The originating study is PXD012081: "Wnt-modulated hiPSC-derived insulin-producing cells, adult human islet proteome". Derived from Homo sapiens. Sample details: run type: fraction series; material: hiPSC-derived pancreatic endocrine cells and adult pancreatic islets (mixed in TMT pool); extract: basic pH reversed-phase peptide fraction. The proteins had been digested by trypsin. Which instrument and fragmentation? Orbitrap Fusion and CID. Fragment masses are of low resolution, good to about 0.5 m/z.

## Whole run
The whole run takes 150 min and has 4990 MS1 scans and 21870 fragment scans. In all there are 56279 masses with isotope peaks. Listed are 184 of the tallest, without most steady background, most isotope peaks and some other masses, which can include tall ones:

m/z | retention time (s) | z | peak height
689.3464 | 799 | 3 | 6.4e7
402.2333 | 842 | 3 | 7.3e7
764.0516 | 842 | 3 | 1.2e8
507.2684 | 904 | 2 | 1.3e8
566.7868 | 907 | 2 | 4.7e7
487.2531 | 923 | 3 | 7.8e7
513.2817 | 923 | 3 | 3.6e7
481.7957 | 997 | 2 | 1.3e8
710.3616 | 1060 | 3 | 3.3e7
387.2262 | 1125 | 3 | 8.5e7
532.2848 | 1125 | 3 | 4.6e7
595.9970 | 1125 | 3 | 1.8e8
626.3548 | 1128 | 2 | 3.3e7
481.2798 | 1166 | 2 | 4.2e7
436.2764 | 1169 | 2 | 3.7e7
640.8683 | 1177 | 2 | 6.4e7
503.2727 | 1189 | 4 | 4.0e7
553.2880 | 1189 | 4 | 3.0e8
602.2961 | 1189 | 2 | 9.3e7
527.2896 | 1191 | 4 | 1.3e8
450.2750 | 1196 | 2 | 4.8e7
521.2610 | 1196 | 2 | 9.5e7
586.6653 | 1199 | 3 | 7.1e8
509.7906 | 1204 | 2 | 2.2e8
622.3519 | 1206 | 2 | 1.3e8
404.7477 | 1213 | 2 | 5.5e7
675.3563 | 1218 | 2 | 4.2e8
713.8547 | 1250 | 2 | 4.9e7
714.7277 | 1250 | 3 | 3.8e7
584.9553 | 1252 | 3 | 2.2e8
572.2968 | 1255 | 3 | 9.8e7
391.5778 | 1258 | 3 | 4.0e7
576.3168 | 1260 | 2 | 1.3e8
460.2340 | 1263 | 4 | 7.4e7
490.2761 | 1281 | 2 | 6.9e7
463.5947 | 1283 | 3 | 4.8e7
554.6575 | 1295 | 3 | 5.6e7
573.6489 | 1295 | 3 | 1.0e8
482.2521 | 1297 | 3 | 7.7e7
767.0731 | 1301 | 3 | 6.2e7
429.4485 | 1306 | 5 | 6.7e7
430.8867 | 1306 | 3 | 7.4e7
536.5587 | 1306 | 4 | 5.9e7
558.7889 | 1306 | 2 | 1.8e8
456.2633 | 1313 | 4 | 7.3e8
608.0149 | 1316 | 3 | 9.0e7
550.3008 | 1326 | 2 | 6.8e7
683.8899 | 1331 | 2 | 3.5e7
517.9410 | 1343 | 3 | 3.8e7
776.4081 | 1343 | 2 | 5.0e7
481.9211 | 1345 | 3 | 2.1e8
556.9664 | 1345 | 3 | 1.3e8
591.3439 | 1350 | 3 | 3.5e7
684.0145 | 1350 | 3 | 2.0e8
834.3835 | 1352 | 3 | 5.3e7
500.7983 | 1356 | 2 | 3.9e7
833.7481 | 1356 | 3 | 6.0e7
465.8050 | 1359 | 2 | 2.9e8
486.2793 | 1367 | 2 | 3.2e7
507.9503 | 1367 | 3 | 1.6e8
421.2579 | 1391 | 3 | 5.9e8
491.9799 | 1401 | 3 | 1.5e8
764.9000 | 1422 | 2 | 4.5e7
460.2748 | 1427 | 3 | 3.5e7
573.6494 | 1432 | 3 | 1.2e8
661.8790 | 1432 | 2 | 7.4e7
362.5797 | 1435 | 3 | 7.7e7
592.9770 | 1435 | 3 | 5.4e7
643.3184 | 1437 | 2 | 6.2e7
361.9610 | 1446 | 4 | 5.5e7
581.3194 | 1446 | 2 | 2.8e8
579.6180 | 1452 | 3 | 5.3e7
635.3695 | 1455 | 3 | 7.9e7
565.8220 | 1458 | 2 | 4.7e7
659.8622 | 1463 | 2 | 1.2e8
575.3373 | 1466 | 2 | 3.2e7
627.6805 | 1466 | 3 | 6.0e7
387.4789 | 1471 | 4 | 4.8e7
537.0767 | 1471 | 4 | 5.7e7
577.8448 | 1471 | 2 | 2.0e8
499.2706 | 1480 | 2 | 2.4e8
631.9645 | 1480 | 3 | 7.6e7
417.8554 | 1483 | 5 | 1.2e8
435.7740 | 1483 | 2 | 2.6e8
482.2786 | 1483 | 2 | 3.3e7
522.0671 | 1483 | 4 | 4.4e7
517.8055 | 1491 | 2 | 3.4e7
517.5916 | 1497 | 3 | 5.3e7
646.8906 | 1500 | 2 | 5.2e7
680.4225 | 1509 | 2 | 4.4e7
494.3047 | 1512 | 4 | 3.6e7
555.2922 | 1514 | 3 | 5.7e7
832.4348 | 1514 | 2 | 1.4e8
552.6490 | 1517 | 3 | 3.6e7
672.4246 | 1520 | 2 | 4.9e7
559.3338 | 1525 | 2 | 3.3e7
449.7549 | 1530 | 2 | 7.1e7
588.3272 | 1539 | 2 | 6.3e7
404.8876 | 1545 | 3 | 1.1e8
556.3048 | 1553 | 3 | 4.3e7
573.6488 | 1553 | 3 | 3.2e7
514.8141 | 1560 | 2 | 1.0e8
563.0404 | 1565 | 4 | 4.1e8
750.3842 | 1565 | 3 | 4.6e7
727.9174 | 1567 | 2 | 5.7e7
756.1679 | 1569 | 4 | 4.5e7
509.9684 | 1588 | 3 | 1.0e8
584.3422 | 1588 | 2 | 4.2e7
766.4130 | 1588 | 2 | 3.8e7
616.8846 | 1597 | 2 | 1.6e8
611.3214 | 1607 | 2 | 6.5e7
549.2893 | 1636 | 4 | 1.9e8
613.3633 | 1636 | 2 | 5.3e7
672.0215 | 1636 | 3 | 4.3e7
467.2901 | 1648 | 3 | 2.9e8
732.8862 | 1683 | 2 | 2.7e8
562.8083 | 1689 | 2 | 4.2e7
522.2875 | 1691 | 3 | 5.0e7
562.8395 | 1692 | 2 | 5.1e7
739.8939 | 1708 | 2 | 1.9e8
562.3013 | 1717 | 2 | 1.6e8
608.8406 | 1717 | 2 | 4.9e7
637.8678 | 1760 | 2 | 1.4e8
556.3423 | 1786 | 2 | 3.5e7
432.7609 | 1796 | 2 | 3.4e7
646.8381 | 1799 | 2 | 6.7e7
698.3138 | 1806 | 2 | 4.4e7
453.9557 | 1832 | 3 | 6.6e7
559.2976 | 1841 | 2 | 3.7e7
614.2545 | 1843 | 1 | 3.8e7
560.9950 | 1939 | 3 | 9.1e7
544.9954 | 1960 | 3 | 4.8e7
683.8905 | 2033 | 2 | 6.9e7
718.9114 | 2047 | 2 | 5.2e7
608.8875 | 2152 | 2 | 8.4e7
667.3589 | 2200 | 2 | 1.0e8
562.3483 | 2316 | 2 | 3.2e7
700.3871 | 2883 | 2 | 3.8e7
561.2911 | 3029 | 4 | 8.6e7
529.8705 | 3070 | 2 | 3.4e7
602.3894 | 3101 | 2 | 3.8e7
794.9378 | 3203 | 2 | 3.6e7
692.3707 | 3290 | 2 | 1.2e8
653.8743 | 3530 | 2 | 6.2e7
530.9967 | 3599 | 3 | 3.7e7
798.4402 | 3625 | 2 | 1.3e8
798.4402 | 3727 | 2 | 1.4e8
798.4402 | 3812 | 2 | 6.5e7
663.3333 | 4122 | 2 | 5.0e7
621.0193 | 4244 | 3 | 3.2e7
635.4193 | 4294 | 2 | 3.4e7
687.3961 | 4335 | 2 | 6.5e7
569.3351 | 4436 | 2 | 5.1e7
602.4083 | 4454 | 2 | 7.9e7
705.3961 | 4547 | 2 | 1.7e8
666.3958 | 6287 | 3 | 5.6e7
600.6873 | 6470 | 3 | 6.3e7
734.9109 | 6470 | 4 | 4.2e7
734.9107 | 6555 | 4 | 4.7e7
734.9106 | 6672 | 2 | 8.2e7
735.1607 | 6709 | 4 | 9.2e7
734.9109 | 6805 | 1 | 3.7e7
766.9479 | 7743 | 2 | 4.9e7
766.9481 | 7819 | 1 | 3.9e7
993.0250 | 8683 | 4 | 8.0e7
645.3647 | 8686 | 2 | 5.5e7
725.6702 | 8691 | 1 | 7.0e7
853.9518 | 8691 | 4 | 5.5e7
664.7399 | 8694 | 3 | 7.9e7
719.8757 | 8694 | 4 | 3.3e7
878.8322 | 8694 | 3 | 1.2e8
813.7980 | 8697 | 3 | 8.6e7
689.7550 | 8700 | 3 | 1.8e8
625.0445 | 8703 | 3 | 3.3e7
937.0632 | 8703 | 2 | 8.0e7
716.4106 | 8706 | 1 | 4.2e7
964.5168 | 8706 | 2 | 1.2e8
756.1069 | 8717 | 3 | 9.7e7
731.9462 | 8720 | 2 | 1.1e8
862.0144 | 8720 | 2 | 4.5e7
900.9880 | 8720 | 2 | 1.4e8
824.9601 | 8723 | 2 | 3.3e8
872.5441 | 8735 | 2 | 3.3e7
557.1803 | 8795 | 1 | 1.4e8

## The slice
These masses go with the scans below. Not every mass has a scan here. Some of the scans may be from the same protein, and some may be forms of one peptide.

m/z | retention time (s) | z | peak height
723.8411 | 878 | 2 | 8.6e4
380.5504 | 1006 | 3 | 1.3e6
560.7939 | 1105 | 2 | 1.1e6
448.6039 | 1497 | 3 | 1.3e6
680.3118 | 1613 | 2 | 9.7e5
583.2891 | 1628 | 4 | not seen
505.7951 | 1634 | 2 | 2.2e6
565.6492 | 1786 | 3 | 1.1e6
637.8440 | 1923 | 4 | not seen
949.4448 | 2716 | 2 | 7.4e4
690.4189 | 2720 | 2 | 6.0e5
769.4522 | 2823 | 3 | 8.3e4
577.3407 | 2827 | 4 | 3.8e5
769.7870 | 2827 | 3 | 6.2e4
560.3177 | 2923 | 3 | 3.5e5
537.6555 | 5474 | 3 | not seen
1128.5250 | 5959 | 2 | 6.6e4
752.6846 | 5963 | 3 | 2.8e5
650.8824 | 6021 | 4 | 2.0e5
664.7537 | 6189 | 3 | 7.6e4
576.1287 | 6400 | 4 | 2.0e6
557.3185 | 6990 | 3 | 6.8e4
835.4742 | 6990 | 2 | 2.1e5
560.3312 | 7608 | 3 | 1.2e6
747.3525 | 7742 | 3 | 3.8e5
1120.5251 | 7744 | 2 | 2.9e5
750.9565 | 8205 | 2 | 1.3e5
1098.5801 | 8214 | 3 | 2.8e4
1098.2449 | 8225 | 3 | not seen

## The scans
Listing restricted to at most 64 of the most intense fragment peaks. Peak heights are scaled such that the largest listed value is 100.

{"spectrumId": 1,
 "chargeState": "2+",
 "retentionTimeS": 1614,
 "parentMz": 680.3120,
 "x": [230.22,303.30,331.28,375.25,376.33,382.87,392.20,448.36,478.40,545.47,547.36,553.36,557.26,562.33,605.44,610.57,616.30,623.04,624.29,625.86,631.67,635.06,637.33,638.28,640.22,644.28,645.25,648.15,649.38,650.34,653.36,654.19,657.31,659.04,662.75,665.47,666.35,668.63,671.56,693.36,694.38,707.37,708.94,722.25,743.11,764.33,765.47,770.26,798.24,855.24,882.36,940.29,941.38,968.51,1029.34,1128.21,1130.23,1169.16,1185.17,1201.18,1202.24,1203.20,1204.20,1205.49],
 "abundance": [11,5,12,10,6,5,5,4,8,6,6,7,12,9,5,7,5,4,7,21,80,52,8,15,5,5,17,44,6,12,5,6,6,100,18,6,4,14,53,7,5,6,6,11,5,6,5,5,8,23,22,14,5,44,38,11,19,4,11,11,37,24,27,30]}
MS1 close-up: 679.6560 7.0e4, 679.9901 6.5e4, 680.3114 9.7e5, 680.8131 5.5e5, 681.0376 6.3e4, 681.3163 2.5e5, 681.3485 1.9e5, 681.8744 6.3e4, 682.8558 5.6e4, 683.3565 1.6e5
Peaks accounted for: 392.20 [y3 +C(+57.02)GR]; 562.33 [y5 +GI]; 722.25 [y6 +C(+57.02)]; 882.36 [y7 +C(+57.02)]; 1029.34 [y8 +F]; 331.28 [b1 +(+229.16)-T]; 478.40 [b2 +F]; 638.28 [b3 +C(+57.02)]; 798.24 [b4 +C(+57.02)]; 855.24 [b5 +G]; 968.51 [b6 +I]; 1128.21 [b7 +C(+57.02)]; 375.25 [y3-NH3]; 303.30 [a1]; 770.26 [a4]; 671.56 [precursor-H2O 2+]
Best hit: (+229.16)-TFC(+57.02)C(+57.02)GIC(+57.02)GR (confidence 99%)

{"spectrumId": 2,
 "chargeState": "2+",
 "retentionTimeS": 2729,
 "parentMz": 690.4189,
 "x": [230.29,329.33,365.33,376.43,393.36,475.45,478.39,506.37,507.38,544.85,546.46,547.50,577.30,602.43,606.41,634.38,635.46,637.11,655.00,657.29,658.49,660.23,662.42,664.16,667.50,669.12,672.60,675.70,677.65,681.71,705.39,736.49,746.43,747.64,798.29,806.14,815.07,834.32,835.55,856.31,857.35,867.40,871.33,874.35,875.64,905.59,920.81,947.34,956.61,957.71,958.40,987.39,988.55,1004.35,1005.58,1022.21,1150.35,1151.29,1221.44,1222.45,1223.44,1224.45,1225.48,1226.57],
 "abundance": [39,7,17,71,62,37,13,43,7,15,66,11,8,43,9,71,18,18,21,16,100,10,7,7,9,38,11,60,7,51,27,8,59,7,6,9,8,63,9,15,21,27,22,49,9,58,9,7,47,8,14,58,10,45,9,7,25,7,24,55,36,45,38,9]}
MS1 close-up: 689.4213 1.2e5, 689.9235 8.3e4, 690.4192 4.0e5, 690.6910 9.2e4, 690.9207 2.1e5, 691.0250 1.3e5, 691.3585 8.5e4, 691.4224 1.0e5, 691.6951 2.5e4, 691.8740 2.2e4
Peaks accounted for: 376.43 [y1 +K(+229.16)]; 475.45 [y2 +V]; 546.46 [y3 +A]; 675.70 [y4 +E]; 746.43 [y5 +A]; 874.35 [y6 +Q]; 987.39 [y7 +L]; 393.36 [b1 +(+229.16)-Y]; 506.37 [b2 +L]; 634.38 [b3 +Q]; 705.39 [b4 +A]; 834.32 [b5 +E]; 905.59 [b6 +A]; 329.33 [y4-H2O 2+]; 365.33 [a1]; 478.39 [a2]; 606.41 [a3]; 681.71 [precursor-H2O 2+]; 507.38 [b2 M+1]; 547.50 [y3 M+1]; 635.46 [b3 M+1]; 988.55 [y7 M+1]
Best hit: (+229.16)-YLQAEAVK(+229.16) (confidence 99%)

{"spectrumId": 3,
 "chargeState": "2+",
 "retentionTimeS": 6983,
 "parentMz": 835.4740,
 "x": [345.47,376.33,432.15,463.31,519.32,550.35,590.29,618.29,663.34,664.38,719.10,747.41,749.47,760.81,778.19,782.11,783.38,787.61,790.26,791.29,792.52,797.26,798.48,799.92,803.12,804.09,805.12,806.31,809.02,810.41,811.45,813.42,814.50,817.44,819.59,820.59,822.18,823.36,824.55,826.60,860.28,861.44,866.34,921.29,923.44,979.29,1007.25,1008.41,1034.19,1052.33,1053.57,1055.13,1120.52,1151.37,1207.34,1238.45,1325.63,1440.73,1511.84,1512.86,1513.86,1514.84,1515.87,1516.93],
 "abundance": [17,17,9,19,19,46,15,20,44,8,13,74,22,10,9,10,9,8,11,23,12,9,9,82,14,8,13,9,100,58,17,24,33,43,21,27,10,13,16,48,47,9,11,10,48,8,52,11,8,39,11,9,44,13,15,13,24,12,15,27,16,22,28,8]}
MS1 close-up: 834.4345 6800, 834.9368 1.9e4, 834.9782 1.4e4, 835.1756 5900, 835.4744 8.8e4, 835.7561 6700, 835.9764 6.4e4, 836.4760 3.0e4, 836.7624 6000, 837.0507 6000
Peaks accounted for: 376.33 [y1 +K(+229.16)]; 463.31 [y2 +S]; 550.35 [y3 +S]; 663.34 [y4 +L]; 810.41 [y5 +F]; 923.44 [y6 +L]; 1052.33 [y7 +E]; 1151.37 [y8 +V]; 1238.45 [y9 +S]; 1325.63 [y10 +S]; 432.15 [b2 +(+229.16)-DS]; 519.32 [b3 +S]; 618.29 [b4 +V]; 747.41 [b5 +E]; 860.28 [b6 +L]; 1007.25 [b7 +F]; 1120.52 [b8 +L]; 590.29 [a4]; 826.60 [precursor-H2O 2+]; 664.38 [y4 M+1]; 811.45 [y5 M+1]; 861.44 [b6 M+1]; 1008.41 [b7 M+1]
Best hit: (+229.16)-DSSVELFLSSK(+229.16) (confidence 99%)

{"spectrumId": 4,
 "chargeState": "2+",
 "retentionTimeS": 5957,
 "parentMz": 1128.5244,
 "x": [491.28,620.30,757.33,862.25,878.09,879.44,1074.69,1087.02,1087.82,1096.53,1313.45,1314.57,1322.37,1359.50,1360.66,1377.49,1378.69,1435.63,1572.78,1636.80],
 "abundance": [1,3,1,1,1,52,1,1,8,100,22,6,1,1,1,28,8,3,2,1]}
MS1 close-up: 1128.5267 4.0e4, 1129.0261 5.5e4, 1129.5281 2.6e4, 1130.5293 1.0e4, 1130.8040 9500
Peaks accounted for: 1377.49 [y11]; 491.28 [b2 +(+229.16)-FN]; 620.30 [b3 +E]; 879.44 [b6 +SGD]; 1435.63 [b11]
Best hit: (+229.16)-FNESGDPSC(+57.02)VIM(+15.99)QNWAR (confidence 90%)

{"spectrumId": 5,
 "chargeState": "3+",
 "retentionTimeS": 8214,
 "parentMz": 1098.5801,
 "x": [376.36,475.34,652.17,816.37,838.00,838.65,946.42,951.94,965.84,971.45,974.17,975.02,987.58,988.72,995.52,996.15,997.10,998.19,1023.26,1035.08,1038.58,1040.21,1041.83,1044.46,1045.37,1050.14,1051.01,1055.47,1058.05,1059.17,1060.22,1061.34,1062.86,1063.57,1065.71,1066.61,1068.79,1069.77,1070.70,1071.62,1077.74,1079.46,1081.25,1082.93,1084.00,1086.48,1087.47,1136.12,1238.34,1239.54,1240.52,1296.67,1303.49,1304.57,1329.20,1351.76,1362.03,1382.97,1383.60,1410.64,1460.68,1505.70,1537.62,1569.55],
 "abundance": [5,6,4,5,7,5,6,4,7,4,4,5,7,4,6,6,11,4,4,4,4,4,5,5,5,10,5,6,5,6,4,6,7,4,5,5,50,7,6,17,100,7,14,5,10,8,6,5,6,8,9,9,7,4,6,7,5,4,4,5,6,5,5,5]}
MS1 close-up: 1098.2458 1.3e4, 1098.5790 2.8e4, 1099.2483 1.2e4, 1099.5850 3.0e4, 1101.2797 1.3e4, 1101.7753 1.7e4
Peaks accounted for: -
Best hit: not identified

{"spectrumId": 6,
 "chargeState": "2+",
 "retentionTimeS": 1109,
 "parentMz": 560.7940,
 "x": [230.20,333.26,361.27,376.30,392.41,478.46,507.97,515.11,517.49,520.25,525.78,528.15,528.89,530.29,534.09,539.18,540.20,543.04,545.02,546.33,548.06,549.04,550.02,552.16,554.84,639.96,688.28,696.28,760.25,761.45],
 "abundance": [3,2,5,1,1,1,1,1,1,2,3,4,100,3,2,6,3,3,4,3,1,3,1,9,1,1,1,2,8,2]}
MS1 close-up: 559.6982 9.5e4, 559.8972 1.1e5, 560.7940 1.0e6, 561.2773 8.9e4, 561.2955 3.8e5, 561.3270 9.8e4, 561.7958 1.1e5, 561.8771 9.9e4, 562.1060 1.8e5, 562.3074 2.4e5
Peaks accounted for: 760.25 [y7]; 361.27 [b1 +(+229.16)-M]
Best hit: (+229.16)-MPGNAM(+15.99)VR (confidence 25%); else none of these (confidence 75%)

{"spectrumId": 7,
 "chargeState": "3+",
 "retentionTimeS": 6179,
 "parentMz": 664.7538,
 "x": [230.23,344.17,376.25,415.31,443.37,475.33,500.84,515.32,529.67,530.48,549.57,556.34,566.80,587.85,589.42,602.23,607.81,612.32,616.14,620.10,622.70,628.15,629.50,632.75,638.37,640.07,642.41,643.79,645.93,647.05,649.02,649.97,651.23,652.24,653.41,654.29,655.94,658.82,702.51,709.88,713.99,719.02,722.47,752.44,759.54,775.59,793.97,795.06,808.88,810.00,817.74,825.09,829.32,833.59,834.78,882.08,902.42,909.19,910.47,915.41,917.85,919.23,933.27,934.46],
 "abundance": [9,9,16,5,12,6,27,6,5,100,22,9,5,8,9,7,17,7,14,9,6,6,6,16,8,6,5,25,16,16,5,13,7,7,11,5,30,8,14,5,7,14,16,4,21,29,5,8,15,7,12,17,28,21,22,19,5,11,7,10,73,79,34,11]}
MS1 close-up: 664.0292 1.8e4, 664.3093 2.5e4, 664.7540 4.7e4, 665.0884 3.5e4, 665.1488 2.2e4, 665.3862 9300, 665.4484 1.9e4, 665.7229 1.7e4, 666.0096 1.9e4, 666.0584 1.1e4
Peaks accounted for: 376.25 [y1 +K(+229.16)]; 475.33 [y2 +V]; 589.42 [y3 +N]; 530.48 [y5 2+ +K(+229.16)L]; 587.85 [y6 2+ +D]; 719.02 [y8 2+ +VY]; 775.59 [y9 2+ +L]; 825.09 [y10 2+ +V]; 344.17 [b1 +(+229.16)-N]; 443.37 [b2 +V]; 556.34 [b3 +L]; 933.27 [b6 +VYD]; 645.93 [b7 2+ +K(+229.16)]; 759.54 [b9 2+ +LN]; 808.88 [b10 2+ +V]; 638.37 [b4-NH3]; 415.31 [a2]; 702.51 [y4 or b8 2+]; 934.46 [b6 M+1]
Best hit: (+229.16)-NVLVYDK(+229.16)LNVK(+229.16) (confidence 99%)

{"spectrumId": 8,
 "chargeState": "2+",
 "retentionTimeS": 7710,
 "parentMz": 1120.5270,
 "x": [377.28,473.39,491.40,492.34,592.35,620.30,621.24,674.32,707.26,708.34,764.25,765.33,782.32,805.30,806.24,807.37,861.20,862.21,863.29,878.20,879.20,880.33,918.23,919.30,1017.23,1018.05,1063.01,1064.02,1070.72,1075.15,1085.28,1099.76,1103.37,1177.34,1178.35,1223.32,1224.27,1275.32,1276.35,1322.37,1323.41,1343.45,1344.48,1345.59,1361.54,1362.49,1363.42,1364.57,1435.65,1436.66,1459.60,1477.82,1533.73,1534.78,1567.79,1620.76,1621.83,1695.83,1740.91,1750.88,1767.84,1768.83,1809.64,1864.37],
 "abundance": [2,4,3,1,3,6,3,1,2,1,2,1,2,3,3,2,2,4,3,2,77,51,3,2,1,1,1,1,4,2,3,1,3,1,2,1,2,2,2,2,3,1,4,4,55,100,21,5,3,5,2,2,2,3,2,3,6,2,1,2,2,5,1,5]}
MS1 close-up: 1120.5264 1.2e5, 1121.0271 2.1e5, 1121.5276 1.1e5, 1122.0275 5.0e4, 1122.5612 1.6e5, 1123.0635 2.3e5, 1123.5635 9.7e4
Relative to scan 4, the neutral mass is about 15.99 Da lighter. Recurring here: scan 4's b2, b3, b6 and b11. Moved by the same mass: that scan's y11 to 1361.54.
Peaks accounted for: 805.30 [y6]; 918.23 [y7 +I]; 1361.54 [y11]; 1620.76 [y14 +SGD]; 377.28 [b1 +(+229.16)-F]; 491.40 [b2 +N]; 620.30 [b3 +E]; 707.26 [b4 +S]; 879.20 [b6 +GD]; 1435.65 [b11]; 1344.48 [y11-NH3]; 862.21 [b6-NH3]; 592.35 [a3]; 621.24 [b3 M+1]; 708.34 [b4 M+1]; 863.29 [b6-NH3 M+1]; 880.33 [b6 M+1]; 919.30 [y7 M+1]; 1345.59 [y11-NH3 M+1]
Best hit: (+229.16)-FNESGDPSC(+57.02)VIMQNWAR (confidence 99%)

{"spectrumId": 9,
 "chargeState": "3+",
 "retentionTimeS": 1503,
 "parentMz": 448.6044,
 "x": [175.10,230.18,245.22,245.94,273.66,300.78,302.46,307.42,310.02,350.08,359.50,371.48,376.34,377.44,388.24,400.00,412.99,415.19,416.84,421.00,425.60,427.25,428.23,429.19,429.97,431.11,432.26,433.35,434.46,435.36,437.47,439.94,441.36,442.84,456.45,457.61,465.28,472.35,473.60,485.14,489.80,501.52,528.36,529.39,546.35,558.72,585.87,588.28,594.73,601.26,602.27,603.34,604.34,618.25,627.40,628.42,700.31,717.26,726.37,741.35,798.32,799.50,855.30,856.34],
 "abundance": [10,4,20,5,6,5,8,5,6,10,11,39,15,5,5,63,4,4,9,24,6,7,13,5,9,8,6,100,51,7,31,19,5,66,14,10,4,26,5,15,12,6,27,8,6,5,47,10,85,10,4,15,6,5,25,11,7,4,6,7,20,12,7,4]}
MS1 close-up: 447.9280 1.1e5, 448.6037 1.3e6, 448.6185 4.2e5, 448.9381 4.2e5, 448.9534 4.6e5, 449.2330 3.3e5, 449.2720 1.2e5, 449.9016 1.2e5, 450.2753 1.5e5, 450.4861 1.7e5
Peaks accounted for: 175.10 [y1 +R]; 388.24 [y3 +GR]; 245.22 [y4 2+ +T]; 618.25 [y5 +E]; 717.26 [y6 +V]; 359.50 [y6 2+]; 501.52 [y9 2+ +NAV]; 528.36 [b3 +(+229.16)-INA]; 627.40 [b4 +V]; 726.37 [b5 +V]; 428.23 [b6 2+ +E]; 472.35 [y4-NH3]; 601.26 [y5-NH3]; 442.84 [precursor-H2O 3+]; 529.39 [b3 M+1]; 602.27 [y5-NH3 M+1]; 628.42 [b4 M+1]
Best hit: (+229.16)-INAVVETGRR (confidence 85%); else none of these (confidence 15%)

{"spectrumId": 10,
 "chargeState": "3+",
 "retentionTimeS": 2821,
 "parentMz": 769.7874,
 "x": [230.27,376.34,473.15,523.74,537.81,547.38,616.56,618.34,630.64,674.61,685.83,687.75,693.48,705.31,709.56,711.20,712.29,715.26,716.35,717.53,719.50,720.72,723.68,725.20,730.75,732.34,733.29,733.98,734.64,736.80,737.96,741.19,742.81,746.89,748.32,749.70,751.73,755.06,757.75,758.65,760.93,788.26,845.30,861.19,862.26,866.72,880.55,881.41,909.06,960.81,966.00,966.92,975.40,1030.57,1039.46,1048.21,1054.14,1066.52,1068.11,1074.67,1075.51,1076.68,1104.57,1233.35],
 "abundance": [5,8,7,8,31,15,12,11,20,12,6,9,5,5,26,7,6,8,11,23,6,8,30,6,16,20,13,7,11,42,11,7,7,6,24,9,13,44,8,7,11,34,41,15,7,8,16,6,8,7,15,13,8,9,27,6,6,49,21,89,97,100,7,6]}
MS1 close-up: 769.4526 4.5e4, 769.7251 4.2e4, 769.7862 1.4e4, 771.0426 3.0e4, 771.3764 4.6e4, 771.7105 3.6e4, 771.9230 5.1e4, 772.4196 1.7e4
Peaks accounted for: 376.34 [y1 +K(+229.16)]; 547.38 [y3 +GN]; 618.34 [y4 +A]; 732.34 [y5 +N]; 537.81 [b3 2+ +(+229.16)-K(+229.16)K(+229.16)E]; 630.64 [b4 2+ +W]; 723.68 [b5 2+ +W]; 788.26 [b6 2+ +E]; 845.30 [b7 2+ +N]; 880.55 [b8 2+ +A]; 909.06 [b9 2+ +G]; 966.00 [b10 2+ +N]
Best hit: (+229.16)-K(+229.16)K(+229.16)EWWENAGNK(+229.16) isolated at M+1 (confidence 99%)

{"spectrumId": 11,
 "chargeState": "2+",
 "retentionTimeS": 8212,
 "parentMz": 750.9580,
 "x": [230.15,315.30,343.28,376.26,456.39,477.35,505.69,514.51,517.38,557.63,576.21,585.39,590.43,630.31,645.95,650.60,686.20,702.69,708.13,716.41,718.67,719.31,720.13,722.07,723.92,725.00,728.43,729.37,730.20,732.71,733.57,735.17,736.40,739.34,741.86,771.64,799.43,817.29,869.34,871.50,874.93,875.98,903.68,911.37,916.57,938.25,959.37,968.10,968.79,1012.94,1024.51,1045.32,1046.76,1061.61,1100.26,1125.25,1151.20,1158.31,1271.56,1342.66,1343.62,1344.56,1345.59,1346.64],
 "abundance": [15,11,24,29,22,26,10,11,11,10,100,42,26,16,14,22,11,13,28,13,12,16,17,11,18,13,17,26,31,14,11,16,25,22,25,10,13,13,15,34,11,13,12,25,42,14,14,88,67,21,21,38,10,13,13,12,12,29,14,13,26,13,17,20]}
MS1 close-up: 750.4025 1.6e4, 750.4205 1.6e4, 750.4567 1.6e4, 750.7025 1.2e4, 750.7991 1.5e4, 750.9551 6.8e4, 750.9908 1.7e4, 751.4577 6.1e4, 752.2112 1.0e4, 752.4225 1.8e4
Peaks accounted for: 376.26 [y1 +K(+229.16)]; 477.35 [y2 +T]; 590.43 [y3 +L]; 916.57 [y5 +YY]; 343.28 [b1 +(+229.16)-L]; 456.39 [b2 +I]; 585.39 [b3 +E]; 911.37 [b5 +YY]; 1024.51 [b6 +L]; 315.30 [a1]; 741.86 [precursor-H2O 2+]
Best hit: (+229.16)-LIEYYLTK(+229.16) (confidence 99%)

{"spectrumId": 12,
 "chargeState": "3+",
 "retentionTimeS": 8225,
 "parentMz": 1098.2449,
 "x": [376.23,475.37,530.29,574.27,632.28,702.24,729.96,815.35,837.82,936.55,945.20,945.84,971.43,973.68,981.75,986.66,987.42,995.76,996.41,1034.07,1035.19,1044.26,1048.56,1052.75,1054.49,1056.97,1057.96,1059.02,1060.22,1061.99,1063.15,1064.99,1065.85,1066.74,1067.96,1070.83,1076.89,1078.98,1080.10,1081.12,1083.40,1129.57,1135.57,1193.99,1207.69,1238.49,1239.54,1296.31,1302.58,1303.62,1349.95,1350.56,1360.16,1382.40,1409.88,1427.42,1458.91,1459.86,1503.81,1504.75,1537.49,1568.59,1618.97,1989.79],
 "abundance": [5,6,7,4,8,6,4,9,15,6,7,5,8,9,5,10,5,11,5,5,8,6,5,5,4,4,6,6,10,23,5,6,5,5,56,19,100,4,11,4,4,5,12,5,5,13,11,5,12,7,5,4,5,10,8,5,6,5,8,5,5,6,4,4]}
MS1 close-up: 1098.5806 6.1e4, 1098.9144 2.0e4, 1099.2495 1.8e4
Peaks accounted for: 376.23 [y1 +K(+229.16)]; 475.37 [y2 +V]; 574.27 [y3 +V]; 815.35 [y5 +LQ]; 971.43 [y7 +GV]; 1302.58 [y10 +PSM(+15.99)]; 1382.40 [y24 2+]; 1503.81 [y27 2+ +GAD]; 530.29 [b4]; 729.96 [b12 2+]; 837.82 [b14 2+ +SE]; 995.76 [b18 2+]; 1360.16 [b25 2+]; 1409.88 [b26 2+ +V]; 1238.49 [y22-H2O 2+]; 986.66 [b18-H2O 2+]; 1035.19 [b19-H2O 2+]; 1078.98 [b20-H2O 2+]; 1303.62 [y10 M+1]
Best hit: (+229.16)-GGADRIELC(+57.02)SGLSEGGTTPSM(+15.99)GVLQVVK(+229.16) (confidence 99%)

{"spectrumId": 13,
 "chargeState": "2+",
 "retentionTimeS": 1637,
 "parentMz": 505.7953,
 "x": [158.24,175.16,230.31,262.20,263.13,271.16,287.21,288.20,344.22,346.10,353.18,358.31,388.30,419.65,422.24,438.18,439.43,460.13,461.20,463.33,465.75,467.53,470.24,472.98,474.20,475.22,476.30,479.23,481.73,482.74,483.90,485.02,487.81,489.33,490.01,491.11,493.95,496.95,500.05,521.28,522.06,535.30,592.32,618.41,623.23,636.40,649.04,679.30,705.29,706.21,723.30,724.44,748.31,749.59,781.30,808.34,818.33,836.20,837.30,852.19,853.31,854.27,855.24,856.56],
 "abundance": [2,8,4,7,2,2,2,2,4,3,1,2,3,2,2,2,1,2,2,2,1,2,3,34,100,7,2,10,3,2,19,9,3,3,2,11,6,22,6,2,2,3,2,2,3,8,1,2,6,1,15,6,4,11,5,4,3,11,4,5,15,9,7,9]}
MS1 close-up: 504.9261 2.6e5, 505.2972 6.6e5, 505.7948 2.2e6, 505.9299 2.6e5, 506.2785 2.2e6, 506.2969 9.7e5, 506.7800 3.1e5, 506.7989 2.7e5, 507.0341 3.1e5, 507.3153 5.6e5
Peaks accounted for: 175.16 [y1 +R]; 388.30 [b2 +(+229.16)-GT]; 535.30 [b3 +F]; 636.40 [b4 +T]; 723.30 [b5 +S]; 271.16 [y2-NH3]; 496.95 [precursor-H2O 2+]
Best hit: (+229.16)-GTFTSLR (confidence 99%)

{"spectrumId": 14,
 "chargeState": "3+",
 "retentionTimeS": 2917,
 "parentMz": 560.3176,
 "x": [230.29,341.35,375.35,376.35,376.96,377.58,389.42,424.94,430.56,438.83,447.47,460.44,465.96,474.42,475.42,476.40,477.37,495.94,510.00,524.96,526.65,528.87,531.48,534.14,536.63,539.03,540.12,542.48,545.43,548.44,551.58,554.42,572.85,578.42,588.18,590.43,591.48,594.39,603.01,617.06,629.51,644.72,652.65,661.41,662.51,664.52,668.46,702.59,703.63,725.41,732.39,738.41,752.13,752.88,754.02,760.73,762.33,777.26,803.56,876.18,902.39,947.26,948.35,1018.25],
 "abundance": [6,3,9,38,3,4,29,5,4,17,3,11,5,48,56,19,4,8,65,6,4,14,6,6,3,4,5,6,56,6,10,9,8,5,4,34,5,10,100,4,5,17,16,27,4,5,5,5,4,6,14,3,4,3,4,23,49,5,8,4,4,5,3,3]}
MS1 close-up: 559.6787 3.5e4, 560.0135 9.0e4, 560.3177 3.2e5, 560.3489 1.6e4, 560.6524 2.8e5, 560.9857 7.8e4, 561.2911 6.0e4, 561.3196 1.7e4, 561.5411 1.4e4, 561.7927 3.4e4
Peaks accounted for: 376.35 [y1 +K(+229.16)]; 475.42 [y2 +V]; 590.43 [y3 +D]; 661.41 [y4 +A]; 732.39 [y5 +A]; 803.56 [y6 +A]; 389.42 [b4 2+]; 438.83 [b5 2+ +V]; 474.42 [b6 2+ +A]; 510.00 [b7 2+ +A]; 545.43 [b8 2+ +A]; 603.01 [b9 2+ +D]; 652.65 [b10 2+ +V]; 554.42 [precursor-H2O 3+]; 476.40 [y2 M+1]; 591.48 [y3 M+1]; 662.51 [y4 M+1]
Best hit: (+229.16)-RMMEVAAADVK(+229.16) (confidence 99%)

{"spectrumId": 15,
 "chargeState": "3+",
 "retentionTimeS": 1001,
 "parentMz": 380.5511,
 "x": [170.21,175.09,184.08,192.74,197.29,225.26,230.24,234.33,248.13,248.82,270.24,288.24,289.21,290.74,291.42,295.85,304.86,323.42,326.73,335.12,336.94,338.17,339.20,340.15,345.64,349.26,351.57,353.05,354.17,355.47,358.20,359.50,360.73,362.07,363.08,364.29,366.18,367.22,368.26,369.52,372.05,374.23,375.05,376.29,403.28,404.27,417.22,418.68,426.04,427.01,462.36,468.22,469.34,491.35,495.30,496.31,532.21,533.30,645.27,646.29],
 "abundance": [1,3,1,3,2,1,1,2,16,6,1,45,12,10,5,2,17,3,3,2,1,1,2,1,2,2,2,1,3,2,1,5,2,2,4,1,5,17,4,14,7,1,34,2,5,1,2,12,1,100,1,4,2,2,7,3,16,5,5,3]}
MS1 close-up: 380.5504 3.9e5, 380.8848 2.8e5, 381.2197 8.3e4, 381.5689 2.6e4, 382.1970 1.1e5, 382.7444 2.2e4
Peaks accounted for: 175.09 [y1 +R]; 288.24 [y2 +L]; 403.28 [y3 +D]; 532.21 [y4 +E]; 645.27 [y5 +L]; 367.22 [b1 +(+229.16)-H]; 495.30 [b2 +Q]; 248.13 [b2 2+]; 304.86 [b3 2+ +L]; 369.52 [b4 2+ +E]; 427.01 [b5 2+ +D]; 368.26 [b1 M+1]; 404.27 [y3 M+1]; 496.31 [b2 M+1]; 533.30 [y4 M+1]
Best hit: (+229.16)-HQLEDLR (confidence 99%)

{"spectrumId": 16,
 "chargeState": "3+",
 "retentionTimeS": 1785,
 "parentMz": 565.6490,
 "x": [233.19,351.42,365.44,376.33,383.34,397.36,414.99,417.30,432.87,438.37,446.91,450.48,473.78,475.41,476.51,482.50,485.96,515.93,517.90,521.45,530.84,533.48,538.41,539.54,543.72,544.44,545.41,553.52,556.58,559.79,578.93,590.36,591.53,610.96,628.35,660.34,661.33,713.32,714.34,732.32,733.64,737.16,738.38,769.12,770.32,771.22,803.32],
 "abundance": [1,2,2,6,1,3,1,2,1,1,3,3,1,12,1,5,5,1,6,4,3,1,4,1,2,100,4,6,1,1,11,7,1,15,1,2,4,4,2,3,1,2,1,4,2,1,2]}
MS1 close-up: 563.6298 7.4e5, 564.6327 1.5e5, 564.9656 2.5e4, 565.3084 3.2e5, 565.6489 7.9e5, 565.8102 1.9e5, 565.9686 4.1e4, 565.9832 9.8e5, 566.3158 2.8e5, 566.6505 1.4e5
Compared with scan 14, this peptide measures about 15.99 Da heavier. Recurring here: scan 14's y1, y2, y3, y4 and y5. Moved by the same mass, divided by the ion's charge: that scan's b4 2+ to 397.36, b5 2+ to 446.91, b6 2+ to 482.50, b7 2+ to 517.90, b8 2+ to 553.52.
Peaks accounted for: 376.33 [y1 +K(+229.16)]; 475.41 [y2 +V]; 590.36 [y3 +D]; 661.33 [y4 +A]; 732.32 [y5 +A]; 397.36 [b4 2+]; 446.91 [b5 2+ +V]; 482.50 [b6 2+ +A]; 517.90 [b7 2+ +A]; 553.52 [b8 2+ +A]; 610.96 [b9 2+ +D]; 660.34 [b10 2+ +V]; 544.44 [b8-H2O 2+]; 476.51 [y2 M+1]; 591.53 [y3 M+1]
Best hit: (+229.16)-RM(+15.99)MEVAAADVK(+229.16) (confidence 55%); else (+229.16)-RMM(+15.99)EVAAADVK(+229.16) (confidence 45%)
The doubt is over which residue is modified.

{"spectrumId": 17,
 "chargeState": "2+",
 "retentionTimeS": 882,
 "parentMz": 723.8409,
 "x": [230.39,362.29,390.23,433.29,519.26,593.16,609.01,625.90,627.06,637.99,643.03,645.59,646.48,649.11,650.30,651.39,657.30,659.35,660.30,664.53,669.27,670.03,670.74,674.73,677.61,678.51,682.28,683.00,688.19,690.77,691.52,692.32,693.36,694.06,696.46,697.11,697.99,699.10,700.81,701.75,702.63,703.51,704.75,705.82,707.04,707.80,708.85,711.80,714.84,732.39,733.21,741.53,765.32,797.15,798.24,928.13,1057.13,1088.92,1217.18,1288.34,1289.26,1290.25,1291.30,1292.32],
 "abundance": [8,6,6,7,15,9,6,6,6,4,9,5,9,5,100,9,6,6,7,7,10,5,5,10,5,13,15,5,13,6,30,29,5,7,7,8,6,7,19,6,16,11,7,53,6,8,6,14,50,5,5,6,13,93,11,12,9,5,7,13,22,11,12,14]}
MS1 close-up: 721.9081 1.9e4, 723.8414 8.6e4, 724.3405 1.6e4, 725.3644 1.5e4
Peaks accounted for: 433.29 [y2 +GK(+229.16)]; 593.16 [y3 +C(+57.02)]; 650.30 [y4 +G]; 765.32 [y5 +D]; 390.23 [b1 +(+229.16)-C(+57.02)]; 519.26 [b2 +E]; 682.28 [b3 +Y]; 797.15 [b4 +D]; 362.29 [a1]; 714.84 [precursor-H2O 2+]; 651.39 [y4 M+1]; 798.24 [b4 M+1]
Best hit: (+229.16)-C(+57.02)EYDGC(+57.02)GK(+229.16) (confidence 99%)

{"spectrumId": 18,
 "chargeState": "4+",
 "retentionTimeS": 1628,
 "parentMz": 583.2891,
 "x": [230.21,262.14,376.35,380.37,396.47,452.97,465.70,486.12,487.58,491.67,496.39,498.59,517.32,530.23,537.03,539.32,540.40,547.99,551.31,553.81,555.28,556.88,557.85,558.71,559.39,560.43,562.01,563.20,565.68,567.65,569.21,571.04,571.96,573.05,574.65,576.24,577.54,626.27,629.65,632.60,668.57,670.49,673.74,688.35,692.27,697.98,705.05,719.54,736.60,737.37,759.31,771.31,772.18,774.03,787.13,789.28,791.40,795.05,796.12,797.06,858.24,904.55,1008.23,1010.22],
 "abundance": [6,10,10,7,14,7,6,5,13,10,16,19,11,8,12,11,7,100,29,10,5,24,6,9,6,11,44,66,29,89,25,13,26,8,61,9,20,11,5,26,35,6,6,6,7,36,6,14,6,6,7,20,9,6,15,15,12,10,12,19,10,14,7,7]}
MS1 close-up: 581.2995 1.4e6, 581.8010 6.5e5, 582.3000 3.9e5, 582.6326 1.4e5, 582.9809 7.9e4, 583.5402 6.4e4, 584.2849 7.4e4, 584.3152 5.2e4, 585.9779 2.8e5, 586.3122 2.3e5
Peaks accounted for: 539.32 [y4]; 668.57 [y11 2+]; 487.58 [b3 +(+229.16)-GVT]; 574.65 [b4 +S]; 498.59 [b8 2+]; 632.60 [b11 2+ +PGN]; 697.98 [b12 2+ +M]; 1010.22 [b17 2+]; 670.49 [b5-H2O]
Best hit: (+229.16)-GVTSNAVHPGNMM(+15.99)YSNIHR (confidence 90%); else (+229.16)-GVTSNAVHPGNM(+15.99)MYSNIHR (confidence 10%)
The doubt is over which residue is modified.

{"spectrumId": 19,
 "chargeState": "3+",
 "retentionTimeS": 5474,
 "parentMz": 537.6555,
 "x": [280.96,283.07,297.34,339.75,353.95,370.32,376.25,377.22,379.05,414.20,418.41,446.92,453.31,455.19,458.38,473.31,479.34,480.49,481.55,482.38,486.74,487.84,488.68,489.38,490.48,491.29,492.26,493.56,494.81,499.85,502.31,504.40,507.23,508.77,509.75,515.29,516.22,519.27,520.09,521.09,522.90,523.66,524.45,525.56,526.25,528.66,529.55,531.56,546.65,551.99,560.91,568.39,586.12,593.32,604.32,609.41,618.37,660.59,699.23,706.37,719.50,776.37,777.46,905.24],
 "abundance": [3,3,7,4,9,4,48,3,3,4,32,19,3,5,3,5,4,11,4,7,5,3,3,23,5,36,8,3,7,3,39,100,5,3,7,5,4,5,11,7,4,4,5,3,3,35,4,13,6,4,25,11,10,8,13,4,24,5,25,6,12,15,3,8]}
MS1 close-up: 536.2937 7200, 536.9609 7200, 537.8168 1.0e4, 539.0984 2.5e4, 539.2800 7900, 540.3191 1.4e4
Peaks accounted for: 376.25 [y1 +K(+229.16)]; 491.29 [y2 +D]; 604.32 [y3 +L]; 719.50 [y4 +D]; 776.37 [y5 +G]; 453.31 [y6 2+ +E]; 509.75 [y7 2+ +L]; 593.32 [b3 +(+229.16)-IHL]; 706.37 [b4 +L]; 353.95 [b4 2+]; 418.41 [b5 2+ +E]; 446.92 [b6 2+ +G]; 504.40 [b7 2+ +D]; 560.91 [b8 2+ +L]; 618.37 [b9 2+ +D]; 531.56 [precursor-H2O 3+]; 377.22 [y1 M+1]; 492.26 [y2 M+1]; 777.46 [y5 M+1]
Best hit: (+229.16)-IHLLEGDLDK(+229.16) (confidence 99%)

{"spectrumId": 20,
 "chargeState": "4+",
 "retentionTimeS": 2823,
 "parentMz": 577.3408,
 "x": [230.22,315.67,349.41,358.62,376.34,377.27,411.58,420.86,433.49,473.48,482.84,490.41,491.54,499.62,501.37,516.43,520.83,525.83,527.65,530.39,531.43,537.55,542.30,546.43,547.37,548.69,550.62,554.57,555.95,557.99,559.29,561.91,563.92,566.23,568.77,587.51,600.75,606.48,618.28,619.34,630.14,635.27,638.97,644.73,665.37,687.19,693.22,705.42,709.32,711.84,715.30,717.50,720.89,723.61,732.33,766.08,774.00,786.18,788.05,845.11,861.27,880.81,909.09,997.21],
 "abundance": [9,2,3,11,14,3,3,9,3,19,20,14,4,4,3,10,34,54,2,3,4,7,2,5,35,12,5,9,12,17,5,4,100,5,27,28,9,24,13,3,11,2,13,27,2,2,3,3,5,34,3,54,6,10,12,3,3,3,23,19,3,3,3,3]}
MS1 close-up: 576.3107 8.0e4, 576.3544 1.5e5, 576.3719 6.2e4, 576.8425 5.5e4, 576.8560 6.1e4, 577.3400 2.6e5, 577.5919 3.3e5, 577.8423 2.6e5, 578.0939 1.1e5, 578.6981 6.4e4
Peaks accounted for: 376.34 [y1 +K(+229.16)]; 490.41 [y2 +N]; 547.37 [y3 +G]; 618.28 [y4 +A]; 732.33 [y5 +N]; 587.51 [b1 +(+229.16)-K(+229.16)]; 537.55 [b3 2+ +K(+229.16)E]; 723.61 [b5 2+ +WW]; 482.84 [b5 3+]; 788.05 [b6 2+ +E]; 525.83 [b6 3+]; 845.11 [b7 2+ +N]; 563.92 [b7 3+]; 909.09 [b9 2+ +AG]; 606.48 [b9 3+]; 644.73 [b10 3+ +N]; 530.39 [y3-NH3]; 377.27 [y1 M+1]; 491.54 [y2 M+1]; 619.34 [y4 M+1]
Best hit: (+229.16)-K(+229.16)K(+229.16)EWWENAGNK(+229.16) (confidence 99%)

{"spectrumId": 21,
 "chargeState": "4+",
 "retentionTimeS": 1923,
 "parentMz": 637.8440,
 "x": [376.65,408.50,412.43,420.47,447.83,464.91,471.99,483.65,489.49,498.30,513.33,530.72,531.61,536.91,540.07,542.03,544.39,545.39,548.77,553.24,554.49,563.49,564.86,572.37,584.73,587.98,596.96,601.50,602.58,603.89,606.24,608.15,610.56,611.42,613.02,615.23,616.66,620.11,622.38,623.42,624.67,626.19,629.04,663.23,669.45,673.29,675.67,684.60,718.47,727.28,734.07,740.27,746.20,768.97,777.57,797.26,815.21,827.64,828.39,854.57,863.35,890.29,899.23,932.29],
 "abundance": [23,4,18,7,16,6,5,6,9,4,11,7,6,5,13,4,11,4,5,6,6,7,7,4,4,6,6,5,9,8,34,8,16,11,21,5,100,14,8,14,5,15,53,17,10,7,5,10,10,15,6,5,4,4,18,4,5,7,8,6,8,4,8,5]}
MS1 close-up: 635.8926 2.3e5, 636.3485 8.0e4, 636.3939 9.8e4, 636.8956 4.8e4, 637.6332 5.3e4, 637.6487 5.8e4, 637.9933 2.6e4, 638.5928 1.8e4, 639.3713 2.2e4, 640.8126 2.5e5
Peaks accounted for: 663.23 [y9 2+]; 727.28 [y10 2+ +Q]; 777.57 [y11 2+ +T]; 828.39 [y12 2+ +T]; 899.23 [y14 2+ +AA]; 623.42 [b3 +(+229.16)-HQQ]; 412.43 [b5 2+ +EA]; 447.83 [b6 2+ +A]; 613.02 [b9 2+ +TTQ]; 669.45 [b10 2+ +L]; 603.89 [b9-H2O 2+]; 606.24 [y8 2+ or b3-NH3]
Best hit: (+229.16)-HQQEAATTQLEQLHQEAK(+229.16) (confidence 99%)

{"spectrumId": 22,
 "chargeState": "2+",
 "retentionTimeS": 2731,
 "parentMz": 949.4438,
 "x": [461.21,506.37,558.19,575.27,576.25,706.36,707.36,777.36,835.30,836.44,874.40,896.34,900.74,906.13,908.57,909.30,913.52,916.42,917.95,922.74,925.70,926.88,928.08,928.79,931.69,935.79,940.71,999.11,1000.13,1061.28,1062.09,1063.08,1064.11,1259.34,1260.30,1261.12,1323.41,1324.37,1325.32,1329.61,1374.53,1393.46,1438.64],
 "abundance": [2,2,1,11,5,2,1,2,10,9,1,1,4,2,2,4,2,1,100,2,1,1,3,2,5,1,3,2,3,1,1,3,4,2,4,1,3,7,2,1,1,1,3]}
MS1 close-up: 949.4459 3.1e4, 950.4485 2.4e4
Peaks accounted for: 461.21 [y4]; 506.37 [b2 +(+229.16)-FE]; 835.30 [b5 +SLE]; 1323.41 [b9]; 575.27 [y5 or b3-H2O]
Best hit: (+229.16)-FESLEPEM(+15.99)N(+0.98)NQASR (confidence 65%); else none of these (confidence 35%)

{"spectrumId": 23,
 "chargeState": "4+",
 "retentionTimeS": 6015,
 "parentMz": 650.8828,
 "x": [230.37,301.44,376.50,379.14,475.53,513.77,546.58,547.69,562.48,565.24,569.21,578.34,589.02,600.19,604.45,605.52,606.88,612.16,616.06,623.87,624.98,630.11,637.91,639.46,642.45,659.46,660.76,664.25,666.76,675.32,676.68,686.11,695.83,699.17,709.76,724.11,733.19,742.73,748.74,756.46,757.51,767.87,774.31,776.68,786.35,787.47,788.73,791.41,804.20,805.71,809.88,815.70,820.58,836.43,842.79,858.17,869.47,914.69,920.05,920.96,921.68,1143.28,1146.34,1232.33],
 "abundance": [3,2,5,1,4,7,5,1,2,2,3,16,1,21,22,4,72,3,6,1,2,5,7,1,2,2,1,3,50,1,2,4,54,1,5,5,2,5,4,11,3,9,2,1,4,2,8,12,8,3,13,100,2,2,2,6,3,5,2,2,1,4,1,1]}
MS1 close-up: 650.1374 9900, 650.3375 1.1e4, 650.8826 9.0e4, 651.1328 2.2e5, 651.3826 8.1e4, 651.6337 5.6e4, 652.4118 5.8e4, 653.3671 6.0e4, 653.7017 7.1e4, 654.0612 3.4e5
Peaks accounted for: 376.50 [y1 +K(+229.16)]; 475.53 [y2 +V]; 546.58 [y3 +A]; 659.46 [y4 +L]; 756.46 [y5 +P]; 606.88 [y9 2+]; 664.25 [y10 2+ +D]; 600.19 [y12 3+ +IK(+229.16)]; 666.76 [y14 3+ +AE]; 767.87 [y17 3+ +MGD]; 604.45 [b4]; 695.83 [b9 2+]; 788.73 [b11 2+ +GE]; 578.34 [b12 3+ or y8 2+]; 547.69 [y3 M+1]; 605.52 [b4 M+1]; 757.51 [y5 M+1]
Best hit: (+229.16)-AMGDAEIK(+229.16)DGERLPLAVK(+229.16) (confidence 99%)

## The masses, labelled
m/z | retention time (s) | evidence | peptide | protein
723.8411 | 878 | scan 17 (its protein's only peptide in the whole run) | (+229.16)-C(+57.02)EYDGC(+57.02)GK(+229.16) | ZNF143 (rests on one peptide)
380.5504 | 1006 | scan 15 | (+229.16)-HQLEDLR | RBM12B
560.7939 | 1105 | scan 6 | (+229.16)-MPGNAM(+15.99)VR (only a guess) | SENP3, if the peptide is right
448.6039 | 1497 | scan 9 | (+229.16)-INAVVETGRR | SPTBN1
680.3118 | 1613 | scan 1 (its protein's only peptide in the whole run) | (+229.16)-TFC(+57.02)C(+57.02)GIC(+57.02)GR | ZNF865 (rests on one peptide)
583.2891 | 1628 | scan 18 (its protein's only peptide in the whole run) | (+229.16)-GVTSNAVHPGNMM(+15.99)YSNIHR (site uncertain) | WWOX (rests on one peptide)
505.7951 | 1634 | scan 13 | (+229.16)-GTFTSLR | SLIT1
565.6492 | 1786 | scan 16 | (+229.16)-RM(+15.99)MEVAAADVK(+229.16) (site uncertain) | CNDP2
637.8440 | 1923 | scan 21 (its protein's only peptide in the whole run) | (+229.16)-HQQEAATTQLEQLHQEAK(+229.16) | CEP250 (rests on one peptide)
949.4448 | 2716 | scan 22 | (+229.16)-FESLEPEM(+15.99)N(+0.98)NQASR (uncertain) | SPTBN1, if the peptide is right
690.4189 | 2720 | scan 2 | (+229.16)-YLQAEAVK(+229.16) | SENP3
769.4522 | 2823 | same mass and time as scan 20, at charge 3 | (+229.16)-K(+229.16)K(+229.16)EWWENAGNK(+229.16) | ARFGEF3
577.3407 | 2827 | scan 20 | (+229.16)-K(+229.16)K(+229.16)EWWENAGNK(+229.16) | ARFGEF3
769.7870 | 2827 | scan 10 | (+229.16)-K(+229.16)K(+229.16)EWWENAGNK(+229.16) isolated at M+1 | ARFGEF3
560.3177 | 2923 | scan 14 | (+229.16)-RMMEVAAADVK(+229.16) | CNDP2
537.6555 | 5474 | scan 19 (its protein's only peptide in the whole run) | (+229.16)-IHLLEGDLDK(+229.16) | BBS4 (rests on one peptide)
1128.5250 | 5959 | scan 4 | (+229.16)-FNESGDPSC(+57.02)VIM(+15.99)QNWAR | SART3
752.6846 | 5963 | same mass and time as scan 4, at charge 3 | (+229.16)-FNESGDPSC(+57.02)VIM(+15.99)QNWAR | SART3
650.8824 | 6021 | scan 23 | (+229.16)-AMGDAEIK(+229.16)DGERLPLAVK(+229.16) | COPB2
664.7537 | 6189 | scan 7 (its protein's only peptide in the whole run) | (+229.16)-NVLVYDK(+229.16)LNVK(+229.16) | ROR2 (rests on one peptide)
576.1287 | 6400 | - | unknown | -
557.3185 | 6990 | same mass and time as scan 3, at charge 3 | (+229.16)-DSSVELFLSSK(+229.16) | RBM12B
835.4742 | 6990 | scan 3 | (+229.16)-DSSVELFLSSK(+229.16) | RBM12B
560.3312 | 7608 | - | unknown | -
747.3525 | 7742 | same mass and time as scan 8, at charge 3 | (+229.16)-FNESGDPSC(+57.02)VIMQNWAR | SART3
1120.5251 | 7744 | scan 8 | (+229.16)-FNESGDPSC(+57.02)VIMQNWAR | SART3
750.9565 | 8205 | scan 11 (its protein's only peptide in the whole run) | (+229.16)-LIEYYLTK(+229.16) | NCOA7 (rests on one peptide)
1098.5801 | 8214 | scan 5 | unknown | -
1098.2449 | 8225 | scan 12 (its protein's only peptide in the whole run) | (+229.16)-GGADRIELC(+57.02)SGLSEGGTTPSM(+15.99)GVLQVVK(+229.16) | CUTC (rests on one peptide)

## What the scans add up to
- Scans 3 and 15: 2 peptides of RNA-binding protein 12B (RBM12B, Q8IXT5). These scans cover residues 66-76 and 529-535 of its 1001 residues.